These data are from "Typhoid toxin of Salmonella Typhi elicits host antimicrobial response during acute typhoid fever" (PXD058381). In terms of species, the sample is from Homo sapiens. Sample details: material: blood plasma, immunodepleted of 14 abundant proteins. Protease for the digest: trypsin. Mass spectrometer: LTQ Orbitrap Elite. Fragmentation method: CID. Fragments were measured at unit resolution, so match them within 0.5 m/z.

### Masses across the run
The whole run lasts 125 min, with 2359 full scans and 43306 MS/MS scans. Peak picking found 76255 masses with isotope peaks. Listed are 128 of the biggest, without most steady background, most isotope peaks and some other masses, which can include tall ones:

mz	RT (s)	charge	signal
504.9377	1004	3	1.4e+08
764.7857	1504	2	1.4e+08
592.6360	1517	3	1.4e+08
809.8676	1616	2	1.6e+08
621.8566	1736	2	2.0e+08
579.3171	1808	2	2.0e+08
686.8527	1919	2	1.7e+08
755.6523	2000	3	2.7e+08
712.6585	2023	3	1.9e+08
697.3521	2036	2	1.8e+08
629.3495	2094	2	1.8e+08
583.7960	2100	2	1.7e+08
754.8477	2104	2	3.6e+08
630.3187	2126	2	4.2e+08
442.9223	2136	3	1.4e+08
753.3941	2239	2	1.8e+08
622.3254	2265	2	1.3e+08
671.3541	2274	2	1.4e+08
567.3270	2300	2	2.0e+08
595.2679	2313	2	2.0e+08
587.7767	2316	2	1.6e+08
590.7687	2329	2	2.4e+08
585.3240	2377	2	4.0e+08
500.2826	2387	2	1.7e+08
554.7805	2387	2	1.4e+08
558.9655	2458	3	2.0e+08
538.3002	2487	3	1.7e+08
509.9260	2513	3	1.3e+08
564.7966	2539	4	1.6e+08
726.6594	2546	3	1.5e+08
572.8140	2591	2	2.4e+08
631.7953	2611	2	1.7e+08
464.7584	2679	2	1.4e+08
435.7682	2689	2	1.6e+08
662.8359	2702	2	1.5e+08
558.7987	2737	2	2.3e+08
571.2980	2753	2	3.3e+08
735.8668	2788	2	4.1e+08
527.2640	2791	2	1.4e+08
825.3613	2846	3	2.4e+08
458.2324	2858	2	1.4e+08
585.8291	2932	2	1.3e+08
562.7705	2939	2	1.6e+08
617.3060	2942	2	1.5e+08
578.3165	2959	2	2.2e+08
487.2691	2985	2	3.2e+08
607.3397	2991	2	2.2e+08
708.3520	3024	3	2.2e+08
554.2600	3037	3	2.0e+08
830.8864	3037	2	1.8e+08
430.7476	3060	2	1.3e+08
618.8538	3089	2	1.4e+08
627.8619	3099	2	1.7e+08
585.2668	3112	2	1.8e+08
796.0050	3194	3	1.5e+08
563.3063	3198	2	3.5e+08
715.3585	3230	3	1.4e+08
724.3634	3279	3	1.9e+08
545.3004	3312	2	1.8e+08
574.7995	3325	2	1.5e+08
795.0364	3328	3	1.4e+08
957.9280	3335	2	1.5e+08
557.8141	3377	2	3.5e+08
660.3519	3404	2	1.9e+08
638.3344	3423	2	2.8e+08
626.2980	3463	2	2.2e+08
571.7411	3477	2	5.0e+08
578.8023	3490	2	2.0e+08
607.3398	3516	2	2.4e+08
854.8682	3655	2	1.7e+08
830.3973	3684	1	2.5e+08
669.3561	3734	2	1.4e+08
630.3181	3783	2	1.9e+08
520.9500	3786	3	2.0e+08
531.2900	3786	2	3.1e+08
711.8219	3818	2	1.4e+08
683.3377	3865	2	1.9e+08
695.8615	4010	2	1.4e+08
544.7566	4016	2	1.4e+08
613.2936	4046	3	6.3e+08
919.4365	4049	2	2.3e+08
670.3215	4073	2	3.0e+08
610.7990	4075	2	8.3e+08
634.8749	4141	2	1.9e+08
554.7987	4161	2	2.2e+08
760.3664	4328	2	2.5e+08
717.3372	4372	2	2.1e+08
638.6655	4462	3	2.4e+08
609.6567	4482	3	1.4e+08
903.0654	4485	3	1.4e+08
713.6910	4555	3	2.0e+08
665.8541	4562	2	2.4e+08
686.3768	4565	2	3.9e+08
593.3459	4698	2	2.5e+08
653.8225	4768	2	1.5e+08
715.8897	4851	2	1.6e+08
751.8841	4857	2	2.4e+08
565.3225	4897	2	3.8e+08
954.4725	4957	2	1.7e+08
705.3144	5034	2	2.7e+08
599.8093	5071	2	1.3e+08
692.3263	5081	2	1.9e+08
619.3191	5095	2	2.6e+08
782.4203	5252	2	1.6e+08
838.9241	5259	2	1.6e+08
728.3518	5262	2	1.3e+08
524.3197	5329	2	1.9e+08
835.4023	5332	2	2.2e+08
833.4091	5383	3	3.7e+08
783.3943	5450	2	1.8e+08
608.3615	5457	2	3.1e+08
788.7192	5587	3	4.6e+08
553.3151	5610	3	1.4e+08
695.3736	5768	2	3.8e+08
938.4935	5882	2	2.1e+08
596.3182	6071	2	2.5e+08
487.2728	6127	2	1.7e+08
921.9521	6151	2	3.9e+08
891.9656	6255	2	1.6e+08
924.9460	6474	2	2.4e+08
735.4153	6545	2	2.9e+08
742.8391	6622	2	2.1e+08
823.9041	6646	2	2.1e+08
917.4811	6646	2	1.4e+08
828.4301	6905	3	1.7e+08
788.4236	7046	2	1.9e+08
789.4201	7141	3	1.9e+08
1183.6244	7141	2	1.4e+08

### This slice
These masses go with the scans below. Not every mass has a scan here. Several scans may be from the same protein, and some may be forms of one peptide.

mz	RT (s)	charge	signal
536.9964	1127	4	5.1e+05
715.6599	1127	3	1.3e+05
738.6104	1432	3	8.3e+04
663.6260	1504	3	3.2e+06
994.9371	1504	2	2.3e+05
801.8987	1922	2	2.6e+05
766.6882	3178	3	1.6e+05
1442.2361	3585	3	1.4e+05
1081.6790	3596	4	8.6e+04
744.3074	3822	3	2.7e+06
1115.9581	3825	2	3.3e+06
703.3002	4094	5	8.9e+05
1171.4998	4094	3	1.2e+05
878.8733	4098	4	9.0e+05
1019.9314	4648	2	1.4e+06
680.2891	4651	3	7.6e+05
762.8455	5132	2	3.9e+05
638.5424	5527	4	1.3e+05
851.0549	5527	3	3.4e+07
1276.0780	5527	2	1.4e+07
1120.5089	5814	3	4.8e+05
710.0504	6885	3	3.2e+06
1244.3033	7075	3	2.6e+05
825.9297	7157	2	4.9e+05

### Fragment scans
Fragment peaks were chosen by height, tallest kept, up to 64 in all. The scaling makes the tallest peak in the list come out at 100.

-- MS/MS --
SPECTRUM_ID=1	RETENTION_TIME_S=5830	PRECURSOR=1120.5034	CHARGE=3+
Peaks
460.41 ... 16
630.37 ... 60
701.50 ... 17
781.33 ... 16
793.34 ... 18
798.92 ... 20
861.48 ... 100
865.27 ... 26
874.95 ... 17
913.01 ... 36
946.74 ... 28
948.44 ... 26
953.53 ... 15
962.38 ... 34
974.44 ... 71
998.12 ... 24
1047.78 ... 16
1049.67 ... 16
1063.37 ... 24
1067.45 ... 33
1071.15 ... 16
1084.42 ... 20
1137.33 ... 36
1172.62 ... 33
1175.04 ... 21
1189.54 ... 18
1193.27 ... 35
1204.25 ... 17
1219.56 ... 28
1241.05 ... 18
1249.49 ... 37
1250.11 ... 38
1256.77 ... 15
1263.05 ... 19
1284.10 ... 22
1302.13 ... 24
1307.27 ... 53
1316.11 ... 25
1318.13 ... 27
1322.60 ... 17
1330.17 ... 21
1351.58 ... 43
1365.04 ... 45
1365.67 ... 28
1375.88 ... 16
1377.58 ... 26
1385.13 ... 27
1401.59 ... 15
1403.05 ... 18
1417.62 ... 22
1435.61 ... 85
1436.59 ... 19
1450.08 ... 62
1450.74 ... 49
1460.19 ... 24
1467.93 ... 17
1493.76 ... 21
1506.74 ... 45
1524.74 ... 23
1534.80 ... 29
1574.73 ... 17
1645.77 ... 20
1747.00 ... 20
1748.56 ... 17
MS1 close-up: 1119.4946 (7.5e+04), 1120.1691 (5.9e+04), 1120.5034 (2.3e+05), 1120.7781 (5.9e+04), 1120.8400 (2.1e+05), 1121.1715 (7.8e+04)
Peak identities:
630.37: y6+
701.50: y7+
861.48: y8+
974.44: y9+
1219.56: y11+
1435.61: y13+
1534.80: y14+
1574.73: y28++
913.01: b16++
962.38: b17++
1193.27: b21++
1249.49: b22++
1365.04: b24++
1450.08: b26++
1506.74: b27++
1417.62: y13-H2O+
953.53: b17-H2O++
1241.05: b22-NH3++ or b22-H2O++
1436.59: y13+ M+1
Peptide: IPVVPHNEC[Carbamidomethyl]SEVMSNMVSENMLC[Carbamidomethyl]AGILGDR selected as M+1 (85%); alternatively another sequence or form (15%)
Source protein: Vitamin K-dependent protein C (PROC, P04070)

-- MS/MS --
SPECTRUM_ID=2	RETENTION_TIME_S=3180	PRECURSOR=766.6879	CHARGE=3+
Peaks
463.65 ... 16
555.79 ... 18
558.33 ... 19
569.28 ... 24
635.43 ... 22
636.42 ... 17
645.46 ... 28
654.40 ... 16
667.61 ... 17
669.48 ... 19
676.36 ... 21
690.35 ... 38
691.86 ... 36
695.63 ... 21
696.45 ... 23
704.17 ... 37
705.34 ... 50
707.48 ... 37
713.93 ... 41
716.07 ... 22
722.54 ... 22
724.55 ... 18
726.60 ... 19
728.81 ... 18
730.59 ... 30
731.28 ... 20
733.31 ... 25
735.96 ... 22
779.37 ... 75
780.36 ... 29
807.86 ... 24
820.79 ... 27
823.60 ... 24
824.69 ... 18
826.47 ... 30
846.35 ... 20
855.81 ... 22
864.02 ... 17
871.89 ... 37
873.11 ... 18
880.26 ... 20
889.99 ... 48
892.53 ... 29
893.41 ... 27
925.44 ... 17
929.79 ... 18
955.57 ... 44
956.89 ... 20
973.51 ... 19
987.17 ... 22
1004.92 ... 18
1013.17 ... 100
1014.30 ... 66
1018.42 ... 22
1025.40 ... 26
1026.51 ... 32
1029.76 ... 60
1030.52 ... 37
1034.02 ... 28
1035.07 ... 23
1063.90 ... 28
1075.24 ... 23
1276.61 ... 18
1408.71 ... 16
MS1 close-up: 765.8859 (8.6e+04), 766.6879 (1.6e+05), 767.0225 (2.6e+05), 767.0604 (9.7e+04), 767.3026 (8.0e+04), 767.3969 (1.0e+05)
Peak identities:
635.43: y5+
722.54: y6+
779.37: y7+
892.53: y8+
1029.76: y9+
645.46: y11++
713.93: y12++
955.57: y16++
780.36: y7+ M+1
Peptide: C[Carbamidomethyl]LNNQQLHFLHIGSC[Carbamidomethyl]QDGR selected as M+1 (40%); alternatively C[Carbamidomethyl]LN[Deamidated]NQQLHFLHIGSC[Carbamidomethyl]QDGR (35%); alternatively C[Carbamidomethyl]LNN[Deamidated]QQLHFLHIGSC[Carbamidomethyl]QDGR (5%); alternatively another sequence or form (20%)
Source protein: Complement component C6 (C6, P13671)

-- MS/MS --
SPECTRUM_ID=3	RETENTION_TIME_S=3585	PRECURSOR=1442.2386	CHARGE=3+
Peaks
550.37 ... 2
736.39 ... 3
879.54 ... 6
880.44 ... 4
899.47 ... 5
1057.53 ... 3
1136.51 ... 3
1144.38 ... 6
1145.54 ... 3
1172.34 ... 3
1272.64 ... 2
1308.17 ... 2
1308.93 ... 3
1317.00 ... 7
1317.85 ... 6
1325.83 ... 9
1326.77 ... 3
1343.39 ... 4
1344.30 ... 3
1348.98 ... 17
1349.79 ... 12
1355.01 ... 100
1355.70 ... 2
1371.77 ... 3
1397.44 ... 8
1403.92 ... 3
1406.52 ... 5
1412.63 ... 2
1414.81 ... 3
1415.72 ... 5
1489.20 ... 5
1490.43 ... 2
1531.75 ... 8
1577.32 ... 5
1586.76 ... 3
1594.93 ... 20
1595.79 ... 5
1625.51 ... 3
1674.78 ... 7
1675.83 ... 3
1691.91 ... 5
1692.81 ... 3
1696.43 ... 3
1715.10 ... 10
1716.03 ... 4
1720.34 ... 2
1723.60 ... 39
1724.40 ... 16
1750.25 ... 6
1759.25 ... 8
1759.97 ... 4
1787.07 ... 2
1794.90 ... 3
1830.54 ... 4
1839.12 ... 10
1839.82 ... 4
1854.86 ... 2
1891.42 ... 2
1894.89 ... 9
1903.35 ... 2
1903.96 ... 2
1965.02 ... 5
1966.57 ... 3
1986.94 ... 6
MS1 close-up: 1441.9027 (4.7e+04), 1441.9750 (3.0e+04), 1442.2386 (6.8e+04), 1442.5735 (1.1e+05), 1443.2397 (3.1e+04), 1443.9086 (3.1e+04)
Peak identities:
550.37: y4+
736.39: y6+
899.47: y7+
1057.53: y9+
1272.64: y11+
1531.75: y13+
1691.91: y14+
1965.02: y16+
1325.83: y23++
1403.92: y24++
1594.93: y28++
1723.60: y30++
1839.12: y32++
1903.35: y33++
1355.01: y35+++
879.54: b7+
1136.51: b9+
1986.94: b17+
1397.44: b24++
1415.72: y12-NH3+
1674.78: y14-NH3+
1715.10: y30-H2O++
1348.98: y35-H2O+++
880.44: b7+ M+1
1692.81: y14+ M+1
Peptide: FDPC[Carbamidomethyl]QC[Carbamidomethyl]APC[Carbamidomethyl]PNN[Deamidated]GRPTLSGTEC[Carbamidomethyl]LC[Carbamidomethyl]VC[Carbamidomethyl]QSGTYGENC[Carbamidomethyl]EK (50%); alternatively FDPC[Carbamidomethyl]QC[Carbamidomethyl]APC[Carbamidomethyl]PN[Deamidated]NGRPTLSGTEC[Carbamidomethyl]LC[Carbamidomethyl]VC[Carbamidomethyl]QSGTYGENC[Carbamidomethyl]EK (45%)
Positional isomers that this scan does not fully resolve.
Source protein: Complement component C6 (C6, P13671)

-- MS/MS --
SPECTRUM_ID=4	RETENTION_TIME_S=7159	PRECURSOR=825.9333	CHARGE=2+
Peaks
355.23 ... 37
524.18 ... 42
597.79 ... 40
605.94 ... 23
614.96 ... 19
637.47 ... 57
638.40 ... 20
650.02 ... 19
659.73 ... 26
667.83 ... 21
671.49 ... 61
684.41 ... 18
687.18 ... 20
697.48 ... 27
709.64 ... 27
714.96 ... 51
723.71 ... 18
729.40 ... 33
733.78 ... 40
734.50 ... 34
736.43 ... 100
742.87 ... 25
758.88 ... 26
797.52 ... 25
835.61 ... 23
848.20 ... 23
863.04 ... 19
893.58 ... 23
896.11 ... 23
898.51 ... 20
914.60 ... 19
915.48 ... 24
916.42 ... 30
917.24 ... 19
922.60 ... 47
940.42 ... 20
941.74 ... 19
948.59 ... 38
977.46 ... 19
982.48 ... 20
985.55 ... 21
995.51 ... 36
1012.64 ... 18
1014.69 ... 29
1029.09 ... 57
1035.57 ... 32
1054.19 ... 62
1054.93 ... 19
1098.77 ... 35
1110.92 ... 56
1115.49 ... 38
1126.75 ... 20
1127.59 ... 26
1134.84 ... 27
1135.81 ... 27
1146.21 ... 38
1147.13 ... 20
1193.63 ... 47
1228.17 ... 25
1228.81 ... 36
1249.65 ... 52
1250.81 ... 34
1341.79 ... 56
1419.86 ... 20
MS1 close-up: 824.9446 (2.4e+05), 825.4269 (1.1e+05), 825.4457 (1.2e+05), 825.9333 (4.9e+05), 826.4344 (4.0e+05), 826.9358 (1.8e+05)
Peak identities:
637.47: y6+
736.43: y7+
922.60: y9+
1035.57: y10+
729.40: b8+
915.48: b10+
1014.69: b11+
1115.49: b12+
1228.81: b13+
1341.79: b14+
638.40: y6+ M+1
Peptide: VGLSGMAIADVTLLSGF (90%)
Source protein: Complement C4-A (C4A, P0C0L4) (or a close relative)

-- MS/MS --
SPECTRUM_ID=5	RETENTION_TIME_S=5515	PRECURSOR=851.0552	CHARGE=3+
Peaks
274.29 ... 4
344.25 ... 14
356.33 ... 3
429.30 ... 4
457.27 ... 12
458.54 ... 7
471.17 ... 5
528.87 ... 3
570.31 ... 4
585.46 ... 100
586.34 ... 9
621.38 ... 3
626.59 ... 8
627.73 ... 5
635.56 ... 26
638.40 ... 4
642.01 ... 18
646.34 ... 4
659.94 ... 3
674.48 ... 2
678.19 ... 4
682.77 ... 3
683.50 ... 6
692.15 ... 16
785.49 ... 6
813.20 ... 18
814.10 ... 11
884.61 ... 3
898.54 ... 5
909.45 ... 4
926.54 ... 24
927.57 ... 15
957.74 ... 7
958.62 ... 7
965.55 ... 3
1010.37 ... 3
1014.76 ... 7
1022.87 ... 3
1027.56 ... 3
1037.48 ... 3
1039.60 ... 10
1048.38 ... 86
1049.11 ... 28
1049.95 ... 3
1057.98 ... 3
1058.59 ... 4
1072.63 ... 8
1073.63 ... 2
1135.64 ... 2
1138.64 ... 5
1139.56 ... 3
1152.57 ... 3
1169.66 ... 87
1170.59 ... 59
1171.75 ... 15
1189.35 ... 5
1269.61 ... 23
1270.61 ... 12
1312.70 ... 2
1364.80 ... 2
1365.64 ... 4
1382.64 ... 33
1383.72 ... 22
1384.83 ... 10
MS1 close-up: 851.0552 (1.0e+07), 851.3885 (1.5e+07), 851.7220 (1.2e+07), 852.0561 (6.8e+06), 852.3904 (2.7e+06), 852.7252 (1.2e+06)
Peak identities:
274.29: y2+
638.40: y5+
785.49: y6+
1072.63: y9+
1169.66: y10+
585.46: y10++
642.01: y11++
813.20: y14++
1048.38: y19++
344.25: b3+
457.27: b4+
1138.64: b11+
1269.61: b12+
635.56: b12++
1382.64: b13+
692.15: b13++
1014.76: b19++
1057.98: b20++
1189.35: b22++
621.38: y5-NH3+
1152.57: y10-NH3+
909.45: b9-H2O+
626.59: b12-H2O++
1364.80: b13-H2O+
1049.11: b20-H2O++
1073.63: y9+ M+1
1170.59: y10+ M+1
1270.61: b12+ M+1
1383.72: b13+ M+1
Peptide: TLEIPGNSDPNMIPDGDFNSYVR (99%)
Source protein: Complement C4-A (C4A, P0C0L4) (or a close relative)

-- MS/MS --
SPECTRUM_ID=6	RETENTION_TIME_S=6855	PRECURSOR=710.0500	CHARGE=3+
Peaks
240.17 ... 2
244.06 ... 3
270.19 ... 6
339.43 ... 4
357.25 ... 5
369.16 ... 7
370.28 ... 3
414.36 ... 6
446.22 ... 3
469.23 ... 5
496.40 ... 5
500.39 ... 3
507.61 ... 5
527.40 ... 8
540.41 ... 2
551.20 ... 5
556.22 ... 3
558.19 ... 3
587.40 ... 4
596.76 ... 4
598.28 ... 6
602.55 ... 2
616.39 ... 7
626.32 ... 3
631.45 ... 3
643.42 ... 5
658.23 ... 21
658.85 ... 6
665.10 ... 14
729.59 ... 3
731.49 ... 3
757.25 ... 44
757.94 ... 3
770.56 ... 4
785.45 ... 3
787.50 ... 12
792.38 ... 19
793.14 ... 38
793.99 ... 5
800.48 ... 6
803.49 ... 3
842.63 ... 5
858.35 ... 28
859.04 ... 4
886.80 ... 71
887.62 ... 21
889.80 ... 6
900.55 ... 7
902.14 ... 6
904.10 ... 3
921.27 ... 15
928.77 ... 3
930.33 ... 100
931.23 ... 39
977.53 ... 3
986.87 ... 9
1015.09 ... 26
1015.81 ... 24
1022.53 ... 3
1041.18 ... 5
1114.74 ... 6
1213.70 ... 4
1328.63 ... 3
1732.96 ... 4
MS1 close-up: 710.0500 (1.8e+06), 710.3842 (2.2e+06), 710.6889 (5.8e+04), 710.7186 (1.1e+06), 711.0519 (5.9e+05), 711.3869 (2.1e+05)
Against scan 4, this peptide measures about 477.28 Da heavier. Shared peaks include that scan's b8+. Shifted by that mass: that scan's y6+ to 1114.74 (y10+ here), y7+ to 1213.70 (y11+ here).
Peak identities:
496.40: y4+
643.42: y5+
787.50: y7+
900.55: y8+
1114.74: y10+
1213.70: y11+
665.10: y12++
757.25: y14++
792.38: y15++
858.35: y16++
886.80: y17++
930.33: y18++
986.87: y19++
658.23: y19+++
1015.09: y20++
357.25: b4+
414.36: b5+
616.39: b7+
729.59: b8+
800.48: b9+
626.32: y5-NH3+
770.56: y7-NH3+
527.40: b6-H2O+
921.27: b19++ or y18-H2O++
Peptide: VGLSGMAIADVTLLSGFHALR (99%)
Source protein: Complement C4-A (C4A, P0C0L4) (or a close relative)

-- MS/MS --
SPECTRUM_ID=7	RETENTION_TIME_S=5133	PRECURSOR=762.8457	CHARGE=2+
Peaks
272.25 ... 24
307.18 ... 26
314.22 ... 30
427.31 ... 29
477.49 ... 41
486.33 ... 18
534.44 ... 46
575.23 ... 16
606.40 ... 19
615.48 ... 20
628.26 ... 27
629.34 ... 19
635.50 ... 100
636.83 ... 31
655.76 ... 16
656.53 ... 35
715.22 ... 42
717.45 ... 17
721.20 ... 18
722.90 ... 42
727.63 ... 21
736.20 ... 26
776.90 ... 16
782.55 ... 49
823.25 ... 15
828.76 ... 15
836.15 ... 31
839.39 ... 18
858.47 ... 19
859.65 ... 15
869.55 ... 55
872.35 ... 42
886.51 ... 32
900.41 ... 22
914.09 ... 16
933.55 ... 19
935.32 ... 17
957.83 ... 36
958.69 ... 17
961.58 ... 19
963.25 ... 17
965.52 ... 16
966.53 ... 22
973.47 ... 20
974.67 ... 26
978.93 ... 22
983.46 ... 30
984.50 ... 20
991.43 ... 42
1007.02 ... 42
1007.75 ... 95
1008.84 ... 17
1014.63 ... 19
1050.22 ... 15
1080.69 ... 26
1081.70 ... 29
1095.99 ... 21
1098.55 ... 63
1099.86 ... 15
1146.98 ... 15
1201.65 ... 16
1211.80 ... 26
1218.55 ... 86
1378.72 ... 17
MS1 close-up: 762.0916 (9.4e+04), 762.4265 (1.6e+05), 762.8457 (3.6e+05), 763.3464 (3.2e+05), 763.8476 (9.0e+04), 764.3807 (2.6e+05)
Peak identities:
307.18: y2+
477.49: y4+
534.44: y5+
635.50: y6+
782.55: y7+
869.55: y8+
983.46: y9+
1098.55: y10+
1211.80: y11+
606.40: y11++
314.22: b3+
427.31: b4+
656.53: b6+
991.43: b9+
1218.55: b12+
1378.72: b13+
965.52: y9-H2O+
966.53: y9-NH3+
1080.69: y10-H2O+
973.47: b9-H2O+
974.67: b9-NH3+
1201.65: b12-NH3+
984.50: y9+ M+1
Peptide: [Formyl]-GEVLDNSFTGGIC[Carbamidomethyl]K (80%); alternatively another sequence or form (20%)
Source protein: Complement component C6 (C6, P13671), if the peptide is right

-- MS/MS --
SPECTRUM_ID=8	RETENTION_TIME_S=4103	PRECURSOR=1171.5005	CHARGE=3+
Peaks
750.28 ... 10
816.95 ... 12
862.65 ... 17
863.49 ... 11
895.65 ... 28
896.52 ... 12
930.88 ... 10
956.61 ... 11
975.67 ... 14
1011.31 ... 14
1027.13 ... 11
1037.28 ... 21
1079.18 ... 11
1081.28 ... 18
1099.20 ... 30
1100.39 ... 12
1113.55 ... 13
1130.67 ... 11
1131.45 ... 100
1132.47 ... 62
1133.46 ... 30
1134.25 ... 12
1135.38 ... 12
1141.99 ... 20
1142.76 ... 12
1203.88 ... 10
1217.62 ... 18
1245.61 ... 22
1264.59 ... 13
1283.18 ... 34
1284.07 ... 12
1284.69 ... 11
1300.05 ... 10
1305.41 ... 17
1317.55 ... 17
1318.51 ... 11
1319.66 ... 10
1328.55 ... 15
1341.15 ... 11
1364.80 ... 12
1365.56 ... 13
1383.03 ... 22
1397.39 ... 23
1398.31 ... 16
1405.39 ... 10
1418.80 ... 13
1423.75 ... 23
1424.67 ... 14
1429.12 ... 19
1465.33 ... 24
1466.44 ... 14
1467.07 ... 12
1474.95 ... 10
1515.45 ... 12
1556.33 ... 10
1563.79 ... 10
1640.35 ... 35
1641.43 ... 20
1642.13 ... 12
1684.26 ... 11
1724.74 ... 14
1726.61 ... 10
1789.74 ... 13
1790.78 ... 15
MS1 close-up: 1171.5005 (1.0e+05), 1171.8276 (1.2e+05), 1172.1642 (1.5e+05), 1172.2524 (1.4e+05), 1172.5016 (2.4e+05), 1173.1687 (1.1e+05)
Peak identities:
750.28: y7+
1131.45: y10+
1317.55: y12+
1563.79: y14+
1789.74: y16+
895.65: y16++
930.88: y17++
1011.31: y18++
1328.55: y23++
1465.33: y25++
1217.62: b11+
1364.80: b12+
862.65: b15++
975.67: b17++
1141.99: b20++
1640.35: b29++
1132.47: y10+ M+1
1318.51: y12+ M+1
1790.78: y16+ M+1
Peptide: GNEALVHHMEVFQC[Carbamidomethyl]APEMDSVPHFSGPC[Carbamidomethyl]DSK (90%)
Source protein: Dopamine beta-hydroxylase (DBH, P09172)

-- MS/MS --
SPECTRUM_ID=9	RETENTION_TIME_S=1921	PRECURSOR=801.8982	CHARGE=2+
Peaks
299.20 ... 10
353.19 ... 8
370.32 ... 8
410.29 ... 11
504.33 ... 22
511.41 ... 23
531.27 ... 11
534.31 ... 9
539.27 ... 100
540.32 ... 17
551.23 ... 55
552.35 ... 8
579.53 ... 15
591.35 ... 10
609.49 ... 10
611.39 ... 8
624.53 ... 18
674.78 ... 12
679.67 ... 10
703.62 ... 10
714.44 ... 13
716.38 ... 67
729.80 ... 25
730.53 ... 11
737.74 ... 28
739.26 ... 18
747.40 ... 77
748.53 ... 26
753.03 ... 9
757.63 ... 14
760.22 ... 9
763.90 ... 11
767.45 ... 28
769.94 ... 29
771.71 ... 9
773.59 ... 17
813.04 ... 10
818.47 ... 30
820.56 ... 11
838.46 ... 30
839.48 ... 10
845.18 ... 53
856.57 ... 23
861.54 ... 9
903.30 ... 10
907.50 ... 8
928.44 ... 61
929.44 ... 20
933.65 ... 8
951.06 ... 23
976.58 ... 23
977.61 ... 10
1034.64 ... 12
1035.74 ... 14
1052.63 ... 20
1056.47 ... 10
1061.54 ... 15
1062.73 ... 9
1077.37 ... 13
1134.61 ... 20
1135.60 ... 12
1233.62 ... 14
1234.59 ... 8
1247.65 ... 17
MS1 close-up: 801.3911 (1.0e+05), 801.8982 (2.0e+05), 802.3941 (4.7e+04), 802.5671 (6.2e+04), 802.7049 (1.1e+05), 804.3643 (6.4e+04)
Peak identities:
551.23: y5+
747.40: y7+
818.47: y8+
976.58: y10+
539.27: y11++
1134.61: y12+
1233.62: y13+
299.20: b3+
370.32: b4+
714.44: b8+
856.57: b10+
1052.63: b12+
534.31: y5-NH3+
353.19: b4-NH3+
609.49: b7-H2O+
767.45: b9-H2O+
838.46: b10-H2O+
1034.64: b12-H2O+
552.35: y5+ M+1
748.53: y7+ M+1
977.61: y10+ M+1
1135.60: y12+ M+1
1234.59: y13+ M+1
Peptide: VQAAVGTSAAPVPSD[Dehydrated]NH (80%); alternatively VQAAVGTSAAPVPS[Dehydrated]DNH (5%); alternatively another sequence or form (15%)
Positional isomers that this scan does not fully resolve.
Source protein: Apolipoprotein E (APOE, P02649)

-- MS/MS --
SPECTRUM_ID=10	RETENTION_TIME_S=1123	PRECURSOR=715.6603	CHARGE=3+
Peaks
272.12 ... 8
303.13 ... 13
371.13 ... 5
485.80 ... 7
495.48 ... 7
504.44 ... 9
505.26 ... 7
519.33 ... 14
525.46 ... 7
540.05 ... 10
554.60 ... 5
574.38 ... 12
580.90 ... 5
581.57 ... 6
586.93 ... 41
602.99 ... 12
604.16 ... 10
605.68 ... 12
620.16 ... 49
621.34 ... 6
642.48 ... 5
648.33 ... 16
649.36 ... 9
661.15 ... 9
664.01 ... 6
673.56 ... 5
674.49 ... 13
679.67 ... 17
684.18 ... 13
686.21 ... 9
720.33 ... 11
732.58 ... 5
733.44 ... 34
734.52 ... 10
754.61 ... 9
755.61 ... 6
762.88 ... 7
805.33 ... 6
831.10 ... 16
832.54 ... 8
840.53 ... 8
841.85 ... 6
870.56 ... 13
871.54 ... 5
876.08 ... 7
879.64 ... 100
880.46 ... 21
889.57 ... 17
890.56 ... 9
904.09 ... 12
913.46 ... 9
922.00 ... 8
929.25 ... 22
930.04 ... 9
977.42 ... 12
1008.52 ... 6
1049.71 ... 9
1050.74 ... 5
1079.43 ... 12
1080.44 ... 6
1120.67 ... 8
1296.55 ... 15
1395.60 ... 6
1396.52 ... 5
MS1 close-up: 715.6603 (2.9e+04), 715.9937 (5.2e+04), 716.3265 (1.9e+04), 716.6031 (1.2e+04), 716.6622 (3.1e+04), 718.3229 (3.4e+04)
Peak identities:
303.13: y2+
519.33: y4+
733.44: y6+
832.54: y7+
889.57: y8+
525.46: y9++
1120.67: y10+
831.10: y14++
879.64: y15++
586.93: y15+++
929.25: y16++
922.00: b16++
870.56: y15-H2O++
272.12: b2-NH3+
371.13: b3-NH3+
720.33: b6-NH3+
1079.43: b9-NH3+
648.33: b11-H2O++
1395.60: b12-NH3+
977.42: b17-NH3++ or b17-H2O++
734.52: y6+ M+1
890.56: y8+ M+1
1080.44: b9-NH3+ M+1
1396.52: b12-NH3+ M+1
Peptide: QC[Carbamidomethyl]VPHDQC[Carbamidomethyl]AC[Carbamidomethyl]GVLTSEKR (90%)
Source protein: Vitamin K-dependent protein Z (PROZ, P22891)

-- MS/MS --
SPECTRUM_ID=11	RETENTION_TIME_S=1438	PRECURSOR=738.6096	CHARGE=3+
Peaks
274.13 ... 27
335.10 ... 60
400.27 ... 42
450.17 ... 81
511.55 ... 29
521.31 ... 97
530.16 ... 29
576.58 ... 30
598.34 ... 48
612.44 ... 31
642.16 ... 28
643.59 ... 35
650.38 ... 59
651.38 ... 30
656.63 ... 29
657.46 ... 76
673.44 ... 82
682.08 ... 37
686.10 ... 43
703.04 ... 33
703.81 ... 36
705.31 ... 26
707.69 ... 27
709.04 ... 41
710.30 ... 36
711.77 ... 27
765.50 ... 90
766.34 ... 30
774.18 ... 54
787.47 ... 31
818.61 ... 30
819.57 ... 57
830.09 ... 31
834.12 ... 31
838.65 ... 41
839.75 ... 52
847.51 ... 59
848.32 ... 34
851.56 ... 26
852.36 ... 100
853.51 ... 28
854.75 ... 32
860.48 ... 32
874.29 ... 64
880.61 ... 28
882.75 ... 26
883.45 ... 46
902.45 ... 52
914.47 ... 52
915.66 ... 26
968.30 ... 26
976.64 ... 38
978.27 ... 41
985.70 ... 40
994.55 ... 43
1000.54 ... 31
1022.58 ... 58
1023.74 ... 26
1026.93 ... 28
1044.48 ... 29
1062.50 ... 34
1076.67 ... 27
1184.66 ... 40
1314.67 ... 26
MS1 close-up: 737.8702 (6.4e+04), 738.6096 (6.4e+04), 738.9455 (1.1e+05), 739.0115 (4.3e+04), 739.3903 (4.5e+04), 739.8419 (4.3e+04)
Peak identities:
335.10: y2+
450.17: y3+
521.31: y4+
650.38: y5+
765.50: y6+
852.36: y7+
656.63: y11++
914.47: y16++
994.55: y17++
673.44: b6+
787.47: b7+
902.45: b8+
1062.50: b9+
682.08: b12++
847.51: b15++
882.75: b16++
705.31: y12-H2O++
1044.48: b9-H2O+
651.38: y5+ M+1
766.34: y6+ M+1
853.51: y7+ M+1
Peptide: LLC[Carbamidomethyl]NGDNDC[Carbamidomethyl]GDQSDEAN[Deamidated]C[Carbamidomethyl]R (90%)
Source protein: Complement component C8 beta chain (C8B, P07358)

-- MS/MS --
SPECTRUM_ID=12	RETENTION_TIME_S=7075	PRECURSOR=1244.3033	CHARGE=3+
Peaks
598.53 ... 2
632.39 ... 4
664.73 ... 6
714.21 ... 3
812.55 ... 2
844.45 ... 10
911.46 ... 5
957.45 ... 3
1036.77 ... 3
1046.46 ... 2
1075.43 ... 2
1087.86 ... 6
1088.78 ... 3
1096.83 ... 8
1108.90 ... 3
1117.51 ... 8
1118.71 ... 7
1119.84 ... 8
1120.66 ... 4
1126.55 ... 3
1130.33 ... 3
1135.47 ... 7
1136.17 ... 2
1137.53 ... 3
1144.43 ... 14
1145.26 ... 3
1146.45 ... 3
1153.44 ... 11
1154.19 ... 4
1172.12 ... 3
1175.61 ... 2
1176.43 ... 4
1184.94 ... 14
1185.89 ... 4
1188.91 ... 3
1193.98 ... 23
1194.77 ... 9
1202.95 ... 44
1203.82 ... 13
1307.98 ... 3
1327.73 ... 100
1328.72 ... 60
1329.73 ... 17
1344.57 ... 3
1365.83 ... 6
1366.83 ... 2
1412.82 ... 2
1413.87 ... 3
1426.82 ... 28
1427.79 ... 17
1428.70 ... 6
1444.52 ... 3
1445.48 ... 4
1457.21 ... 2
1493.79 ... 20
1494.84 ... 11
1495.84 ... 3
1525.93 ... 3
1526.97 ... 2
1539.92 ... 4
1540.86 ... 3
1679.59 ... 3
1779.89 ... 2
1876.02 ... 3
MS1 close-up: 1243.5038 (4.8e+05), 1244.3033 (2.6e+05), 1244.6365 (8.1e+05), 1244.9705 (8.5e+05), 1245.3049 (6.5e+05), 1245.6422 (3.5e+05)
Peak identities:
632.39: y6+
844.45: y8+
957.45: y9+
1117.51: y10+
1327.73: y12+
1426.82: y13+
1539.92: y14+
1119.84: y21++
1365.83: b13+
1493.79: b14+
1876.02: b18+
1096.83: b21++
1153.44: b22++
1202.95: b23++
1307.98: b25++
1444.52: b27++
1144.43: b22-H2O++
1193.98: b23-H2O++ or b23-NH3++
1328.72: y12+ M+1
1366.83: b13+ M+1
1427.79: y13+ M+1
1494.84: b14+ M+1
1540.86: y14+ M+1
Peptide: STTDNDIALLHLAQPATLSQTIVPIC[Carbamidomethyl]LPDSGLAER (90%)
Source protein: Vitamin K-dependent protein C (PROC, P04070)

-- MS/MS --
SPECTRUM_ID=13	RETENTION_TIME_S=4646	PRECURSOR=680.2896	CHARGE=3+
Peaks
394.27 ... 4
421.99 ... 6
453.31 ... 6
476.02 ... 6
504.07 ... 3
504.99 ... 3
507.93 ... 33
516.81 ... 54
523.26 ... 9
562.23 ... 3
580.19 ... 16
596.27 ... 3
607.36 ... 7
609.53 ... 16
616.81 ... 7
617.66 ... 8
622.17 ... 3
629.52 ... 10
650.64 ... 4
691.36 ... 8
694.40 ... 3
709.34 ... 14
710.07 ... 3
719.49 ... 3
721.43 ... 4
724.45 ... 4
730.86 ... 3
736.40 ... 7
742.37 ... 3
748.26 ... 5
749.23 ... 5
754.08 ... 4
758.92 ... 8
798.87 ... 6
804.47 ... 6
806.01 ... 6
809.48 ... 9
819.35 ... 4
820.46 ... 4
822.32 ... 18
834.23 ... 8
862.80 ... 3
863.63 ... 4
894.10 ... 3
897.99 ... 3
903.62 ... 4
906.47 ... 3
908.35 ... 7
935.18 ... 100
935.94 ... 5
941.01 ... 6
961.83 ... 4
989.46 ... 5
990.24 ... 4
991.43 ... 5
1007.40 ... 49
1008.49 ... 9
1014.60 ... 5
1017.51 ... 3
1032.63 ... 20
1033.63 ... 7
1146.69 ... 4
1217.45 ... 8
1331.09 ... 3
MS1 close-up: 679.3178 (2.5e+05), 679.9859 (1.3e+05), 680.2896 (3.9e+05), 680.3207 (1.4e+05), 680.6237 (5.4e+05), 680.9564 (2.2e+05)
Peak identities:
523.26: y4+
580.19: y5+
709.34: y6+
822.32: y7+
935.18: y8+
1032.63: y9+
516.81: y9++
622.17: b5+
736.40: b6+
908.35: b8+
1007.40: b9+
1217.45: b11+
609.53: b11++
758.92: b14++
809.48: b15++
562.23: y5-H2O+
691.36: y6-H2O+
804.47: y7-H2O+
507.93: y9-H2O++
834.23: b7-NH3+
1008.49: b9+ M+1
1033.63: y9+ M+1
Peptide: C[Carbamidomethyl]GPC[Carbamidomethyl]FNN[Deamidated]GVPILEGTSC[Carbamidomethyl]R (95%)
Source protein: Complement component C8 alpha chain (C8A, P07357)

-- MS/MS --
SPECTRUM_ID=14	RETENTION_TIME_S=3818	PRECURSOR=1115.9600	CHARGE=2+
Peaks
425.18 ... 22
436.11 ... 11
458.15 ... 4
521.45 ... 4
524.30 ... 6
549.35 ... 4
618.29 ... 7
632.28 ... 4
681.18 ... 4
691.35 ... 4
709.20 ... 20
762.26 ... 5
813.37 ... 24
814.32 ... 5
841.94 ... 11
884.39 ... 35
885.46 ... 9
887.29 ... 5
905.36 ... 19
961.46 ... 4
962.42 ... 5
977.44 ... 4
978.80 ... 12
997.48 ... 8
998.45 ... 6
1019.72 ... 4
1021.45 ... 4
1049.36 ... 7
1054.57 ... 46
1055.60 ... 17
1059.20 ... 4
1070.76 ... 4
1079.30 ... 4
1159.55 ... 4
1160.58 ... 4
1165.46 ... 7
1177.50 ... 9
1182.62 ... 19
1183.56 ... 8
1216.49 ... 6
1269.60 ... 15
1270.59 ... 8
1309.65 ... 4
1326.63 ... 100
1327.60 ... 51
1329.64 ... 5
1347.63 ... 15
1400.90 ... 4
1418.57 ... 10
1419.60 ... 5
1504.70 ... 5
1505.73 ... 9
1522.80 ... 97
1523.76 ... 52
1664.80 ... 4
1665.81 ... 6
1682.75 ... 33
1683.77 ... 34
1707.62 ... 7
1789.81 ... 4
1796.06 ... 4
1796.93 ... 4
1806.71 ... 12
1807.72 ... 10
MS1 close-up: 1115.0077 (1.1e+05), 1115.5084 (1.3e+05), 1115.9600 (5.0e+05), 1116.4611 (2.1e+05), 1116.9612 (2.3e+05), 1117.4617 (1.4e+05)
Peak identities:
425.18: y3+
524.30: y4+
813.37: y6+
884.39: y7+
997.48: y8+
1054.57: y9+
1182.62: y10+
1269.60: y11+
1326.63: y12+
1522.80: y14+
1682.75: y15+
841.94: y15++
978.80: y17++
436.11: b3+
709.20: b5+
905.36: b7+
962.42: b8+
1049.36: b9+
1177.50: b10+
1347.63: b12+
1418.57: b13+
1707.62: b15+
1806.71: b16+
1165.46: y10-NH3+
1309.65: y12-NH3+
1504.70: y14-H2O+
1505.73: y14-NH3+
1664.80: y15-H2O+
1665.81: y15-NH3+
691.35: b5-H2O+
887.29: b7-H2O+
1159.55: b10-H2O+
1216.49: b11-H2O+
1329.64: b12-H2O+
1789.81: b16-NH3+
681.18: a5+
1021.45: a9+
814.32: y6+ M+1
885.46: y7+ M+1
998.45: y8+ M+1
1055.60: y9+ M+1
1183.56: y10+ M+1
1270.59: y11+ M+1
1327.60: y12+ M+1
1419.60: b13+ M+1
1523.76: y14+ M+1
1683.77: y15+ M+1
1807.72: b16+ M+1
Peptide: C[Carbamidomethyl]DC[Carbamidomethyl]IC[Carbamidomethyl]PVGSQGLAC[Carbamidomethyl]EVSYR (99%)
Source protein: Complement component C8 beta chain (C8B, P07358)

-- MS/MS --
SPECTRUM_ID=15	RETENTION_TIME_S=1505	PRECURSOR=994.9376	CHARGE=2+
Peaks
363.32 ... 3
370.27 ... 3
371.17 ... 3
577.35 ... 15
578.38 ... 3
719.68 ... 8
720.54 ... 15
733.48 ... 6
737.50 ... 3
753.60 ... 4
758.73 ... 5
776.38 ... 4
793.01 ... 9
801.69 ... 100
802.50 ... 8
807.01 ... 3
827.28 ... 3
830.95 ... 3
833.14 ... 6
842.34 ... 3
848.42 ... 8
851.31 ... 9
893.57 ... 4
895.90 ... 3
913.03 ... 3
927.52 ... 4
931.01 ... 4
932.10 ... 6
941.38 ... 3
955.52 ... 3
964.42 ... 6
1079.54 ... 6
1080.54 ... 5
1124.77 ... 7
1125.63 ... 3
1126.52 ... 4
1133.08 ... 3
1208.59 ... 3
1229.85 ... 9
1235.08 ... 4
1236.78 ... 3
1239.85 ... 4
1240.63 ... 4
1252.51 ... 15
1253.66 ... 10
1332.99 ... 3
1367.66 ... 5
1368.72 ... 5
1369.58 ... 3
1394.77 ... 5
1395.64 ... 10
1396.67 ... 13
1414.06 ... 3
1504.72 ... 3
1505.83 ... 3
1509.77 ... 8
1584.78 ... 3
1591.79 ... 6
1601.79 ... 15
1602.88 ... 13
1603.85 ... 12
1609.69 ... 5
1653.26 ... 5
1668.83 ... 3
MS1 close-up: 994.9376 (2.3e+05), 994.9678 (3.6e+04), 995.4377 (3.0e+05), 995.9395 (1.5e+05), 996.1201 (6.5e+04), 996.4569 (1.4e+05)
Compared with scan 10, the neutral mass is about 156.10 Da lighter. Moved by the same mass, divided by the ion's charge: scan 10's y4+ to 363.32 (y3+ here), y6+ to 577.35 (y5+ here), y8+ to 733.48 (y7+ here), y10+ to 964.42 (y9+ here), y15++ to 801.69 (y14++ here).
Peak identities:
363.32: y3+
577.35: y5+
733.48: y7+
893.57: y8+
964.42: y9+
1252.51: y11+
1367.66: y12+
1504.72: y13+
1601.79: y14+
801.69: y14++
851.31: y15++
931.01: y16++
737.50: b6+
1584.78: y14-NH3+
370.27: b3-H2O+
371.17: b3-NH3+
720.54: b6-NH3+
848.42: b7-NH3+
1079.54: b9-NH3+
1395.64: b12-NH3+
1609.69: b14-NH3+
578.38: y5+ M+1
1080.54: b9-NH3+ M+1
1253.66: y11+ M+1
1368.72: y12+ M+1
1505.83: y13+ M+1
1602.88: y14+ M+1
Peptide: QC[Carbamidomethyl]VPHDQC[Carbamidomethyl]AC[Carbamidomethyl]GVLTSEK (90%)
Source protein: Vitamin K-dependent protein Z (PROZ, P22891)

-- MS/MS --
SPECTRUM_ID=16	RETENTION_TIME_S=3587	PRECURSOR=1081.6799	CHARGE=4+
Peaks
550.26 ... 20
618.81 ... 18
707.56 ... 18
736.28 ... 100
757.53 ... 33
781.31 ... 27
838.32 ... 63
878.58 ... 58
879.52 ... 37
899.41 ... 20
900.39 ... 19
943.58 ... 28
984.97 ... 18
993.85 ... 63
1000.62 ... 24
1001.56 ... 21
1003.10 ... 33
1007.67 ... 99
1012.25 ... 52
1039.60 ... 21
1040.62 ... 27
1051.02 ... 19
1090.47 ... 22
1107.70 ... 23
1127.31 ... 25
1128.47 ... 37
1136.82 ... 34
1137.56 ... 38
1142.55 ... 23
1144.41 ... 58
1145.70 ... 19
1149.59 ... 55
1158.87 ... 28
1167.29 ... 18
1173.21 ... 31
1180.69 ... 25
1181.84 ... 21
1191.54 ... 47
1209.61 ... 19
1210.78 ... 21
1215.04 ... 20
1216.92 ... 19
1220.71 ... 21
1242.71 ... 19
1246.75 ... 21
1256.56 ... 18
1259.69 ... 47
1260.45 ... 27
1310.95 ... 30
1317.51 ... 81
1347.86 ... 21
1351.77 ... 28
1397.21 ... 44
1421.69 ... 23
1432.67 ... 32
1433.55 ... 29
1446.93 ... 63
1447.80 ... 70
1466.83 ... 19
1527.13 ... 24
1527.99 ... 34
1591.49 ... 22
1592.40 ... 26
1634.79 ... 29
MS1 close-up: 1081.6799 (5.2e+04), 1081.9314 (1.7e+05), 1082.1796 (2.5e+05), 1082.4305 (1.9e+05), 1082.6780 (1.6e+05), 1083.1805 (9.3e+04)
Peak identities:
550.26: y4+
736.28: y6+
899.41: y7+
1000.62: y8+
1144.41: y10+
1432.67: y12+
1149.59: y30+++
1173.21: y31+++
838.32: b14++
1180.69: b21++
1317.51: b23++
1397.21: b24++
1446.93: b25++
1039.60: y9-H2O+
1433.55: y12+ M+1
Peptide: FDPC[Carbamidomethyl]QC[Carbamidomethyl]APC[Carbamidomethyl]PNNGRPTLSGTEC[Carbamidomethyl]LC[Carbamidomethyl]VC[Carbamidomethyl]QSGTYGENC[Carbamidomethyl]EK (90%)
Source protein: Complement component C6 (C6, P13671)

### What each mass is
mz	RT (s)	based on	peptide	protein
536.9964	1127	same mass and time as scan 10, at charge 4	QC[Carbamidomethyl]VPHDQC[Carbamidomethyl]AC[Carbamidomethyl]GVLTSEKR	PROZ
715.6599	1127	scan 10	QC[Carbamidomethyl]VPHDQC[Carbamidomethyl]AC[Carbamidomethyl]GVLTSEKR	PROZ
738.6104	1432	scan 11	LLC[Carbamidomethyl]NGDNDC[Carbamidomethyl]GDQSDEAN[Deamidated]C[Carbamidomethyl]R	C8B
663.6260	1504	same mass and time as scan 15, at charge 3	QC[Carbamidomethyl]VPHDQC[Carbamidomethyl]AC[Carbamidomethyl]GVLTSEK	PROZ
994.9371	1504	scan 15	QC[Carbamidomethyl]VPHDQC[Carbamidomethyl]AC[Carbamidomethyl]GVLTSEK	PROZ
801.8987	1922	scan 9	VQAAVGTSAAPVPSD[Dehydrated]NH (site uncertain)	APOE
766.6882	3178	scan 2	C[Carbamidomethyl]LNNQQLHFLHIGSC[Carbamidomethyl]QDGR selected as M+1 (modification uncertain)	C6
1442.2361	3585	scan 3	FDPC[Carbamidomethyl]QC[Carbamidomethyl]APC[Carbamidomethyl]PNN[Deamidated]GRPTLSGTEC[Carbamidomethyl]LC[Carbamidomethyl]VC[Carbamidomethyl]QSGTYGENC[Carbamidomethyl]EK (site uncertain)	C6
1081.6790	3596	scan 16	FDPC[Carbamidomethyl]QC[Carbamidomethyl]APC[Carbamidomethyl]PNNGRPTLSGTEC[Carbamidomethyl]LC[Carbamidomethyl]VC[Carbamidomethyl]QSGTYGENC[Carbamidomethyl]EK	C6
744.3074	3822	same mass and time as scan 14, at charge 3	C[Carbamidomethyl]DC[Carbamidomethyl]IC[Carbamidomethyl]PVGSQGLAC[Carbamidomethyl]EVSYR	C8B
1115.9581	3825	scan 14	C[Carbamidomethyl]DC[Carbamidomethyl]IC[Carbamidomethyl]PVGSQGLAC[Carbamidomethyl]EVSYR	C8B
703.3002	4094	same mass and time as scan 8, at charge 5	GNEALVHHMEVFQC[Carbamidomethyl]APEMDSVPHFSGPC[Carbamidomethyl]DSK	DBH
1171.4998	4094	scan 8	GNEALVHHMEVFQC[Carbamidomethyl]APEMDSVPHFSGPC[Carbamidomethyl]DSK	DBH
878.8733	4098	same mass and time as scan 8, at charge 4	GNEALVHHMEVFQC[Carbamidomethyl]APEMDSVPHFSGPC[Carbamidomethyl]DSK	DBH
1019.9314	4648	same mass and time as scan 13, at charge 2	C[Carbamidomethyl]GPC[Carbamidomethyl]FNN[Deamidated]GVPILEGTSC[Carbamidomethyl]R	C8A
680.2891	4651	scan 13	C[Carbamidomethyl]GPC[Carbamidomethyl]FNN[Deamidated]GVPILEGTSC[Carbamidomethyl]R	C8A
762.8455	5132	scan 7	[Formyl]-GEVLDNSFTGGIC[Carbamidomethyl]K (uncertain)	C6, if the peptide is right
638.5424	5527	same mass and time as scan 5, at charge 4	TLEIPGNSDPNMIPDGDFNSYVR	C4A (or a close relative)
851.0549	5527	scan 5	TLEIPGNSDPNMIPDGDFNSYVR	C4A (or a close relative)
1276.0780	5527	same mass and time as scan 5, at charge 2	TLEIPGNSDPNMIPDGDFNSYVR	C4A (or a close relative)
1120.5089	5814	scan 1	IPVVPHNEC[Carbamidomethyl]SEVMSNMVSENMLC[Carbamidomethyl]AGILGDR selected as M+1	PROC
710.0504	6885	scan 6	VGLSGMAIADVTLLSGFHALR	C4A (or a close relative)
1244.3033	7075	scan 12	STTDNDIALLHLAQPATLSQTIVPIC[Carbamidomethyl]LPDSGLAER	PROC
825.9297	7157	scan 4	VGLSGMAIADVTLLSGF	C4A (or a close relative)

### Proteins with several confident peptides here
- Scans 1 and 12: 2 peptides of Vitamin K-dependent protein C (PROC, P04070). These scans cover residues 294-328 and 365-394 of its 461 residues.
- Scans 2, 3 and 16: 2 peptides of Complement component C6 (C6, P13671). These scans cover residues 518-554 and 823-841 of its 934 residues. Scan 7 may belong here too.
- Scans 4, 5 and 6: 3 peptides of Complement C4-A (C4A, P0C0L4). These scans cover residues 957-979 and 1478-1498 of its 1744 residues. Each could also come from a close relative.
- Scans 10 and 15: 2 peptides of Vitamin K-dependent protein Z (PROZ, P22891). These scans cover residues 164-181 of its 400 residues.
- Scans 11 and 14: 2 peptides of Complement component C8 beta chain (C8B, P07358). These scans cover residues 138-156 and 521-539 of its 591 residues.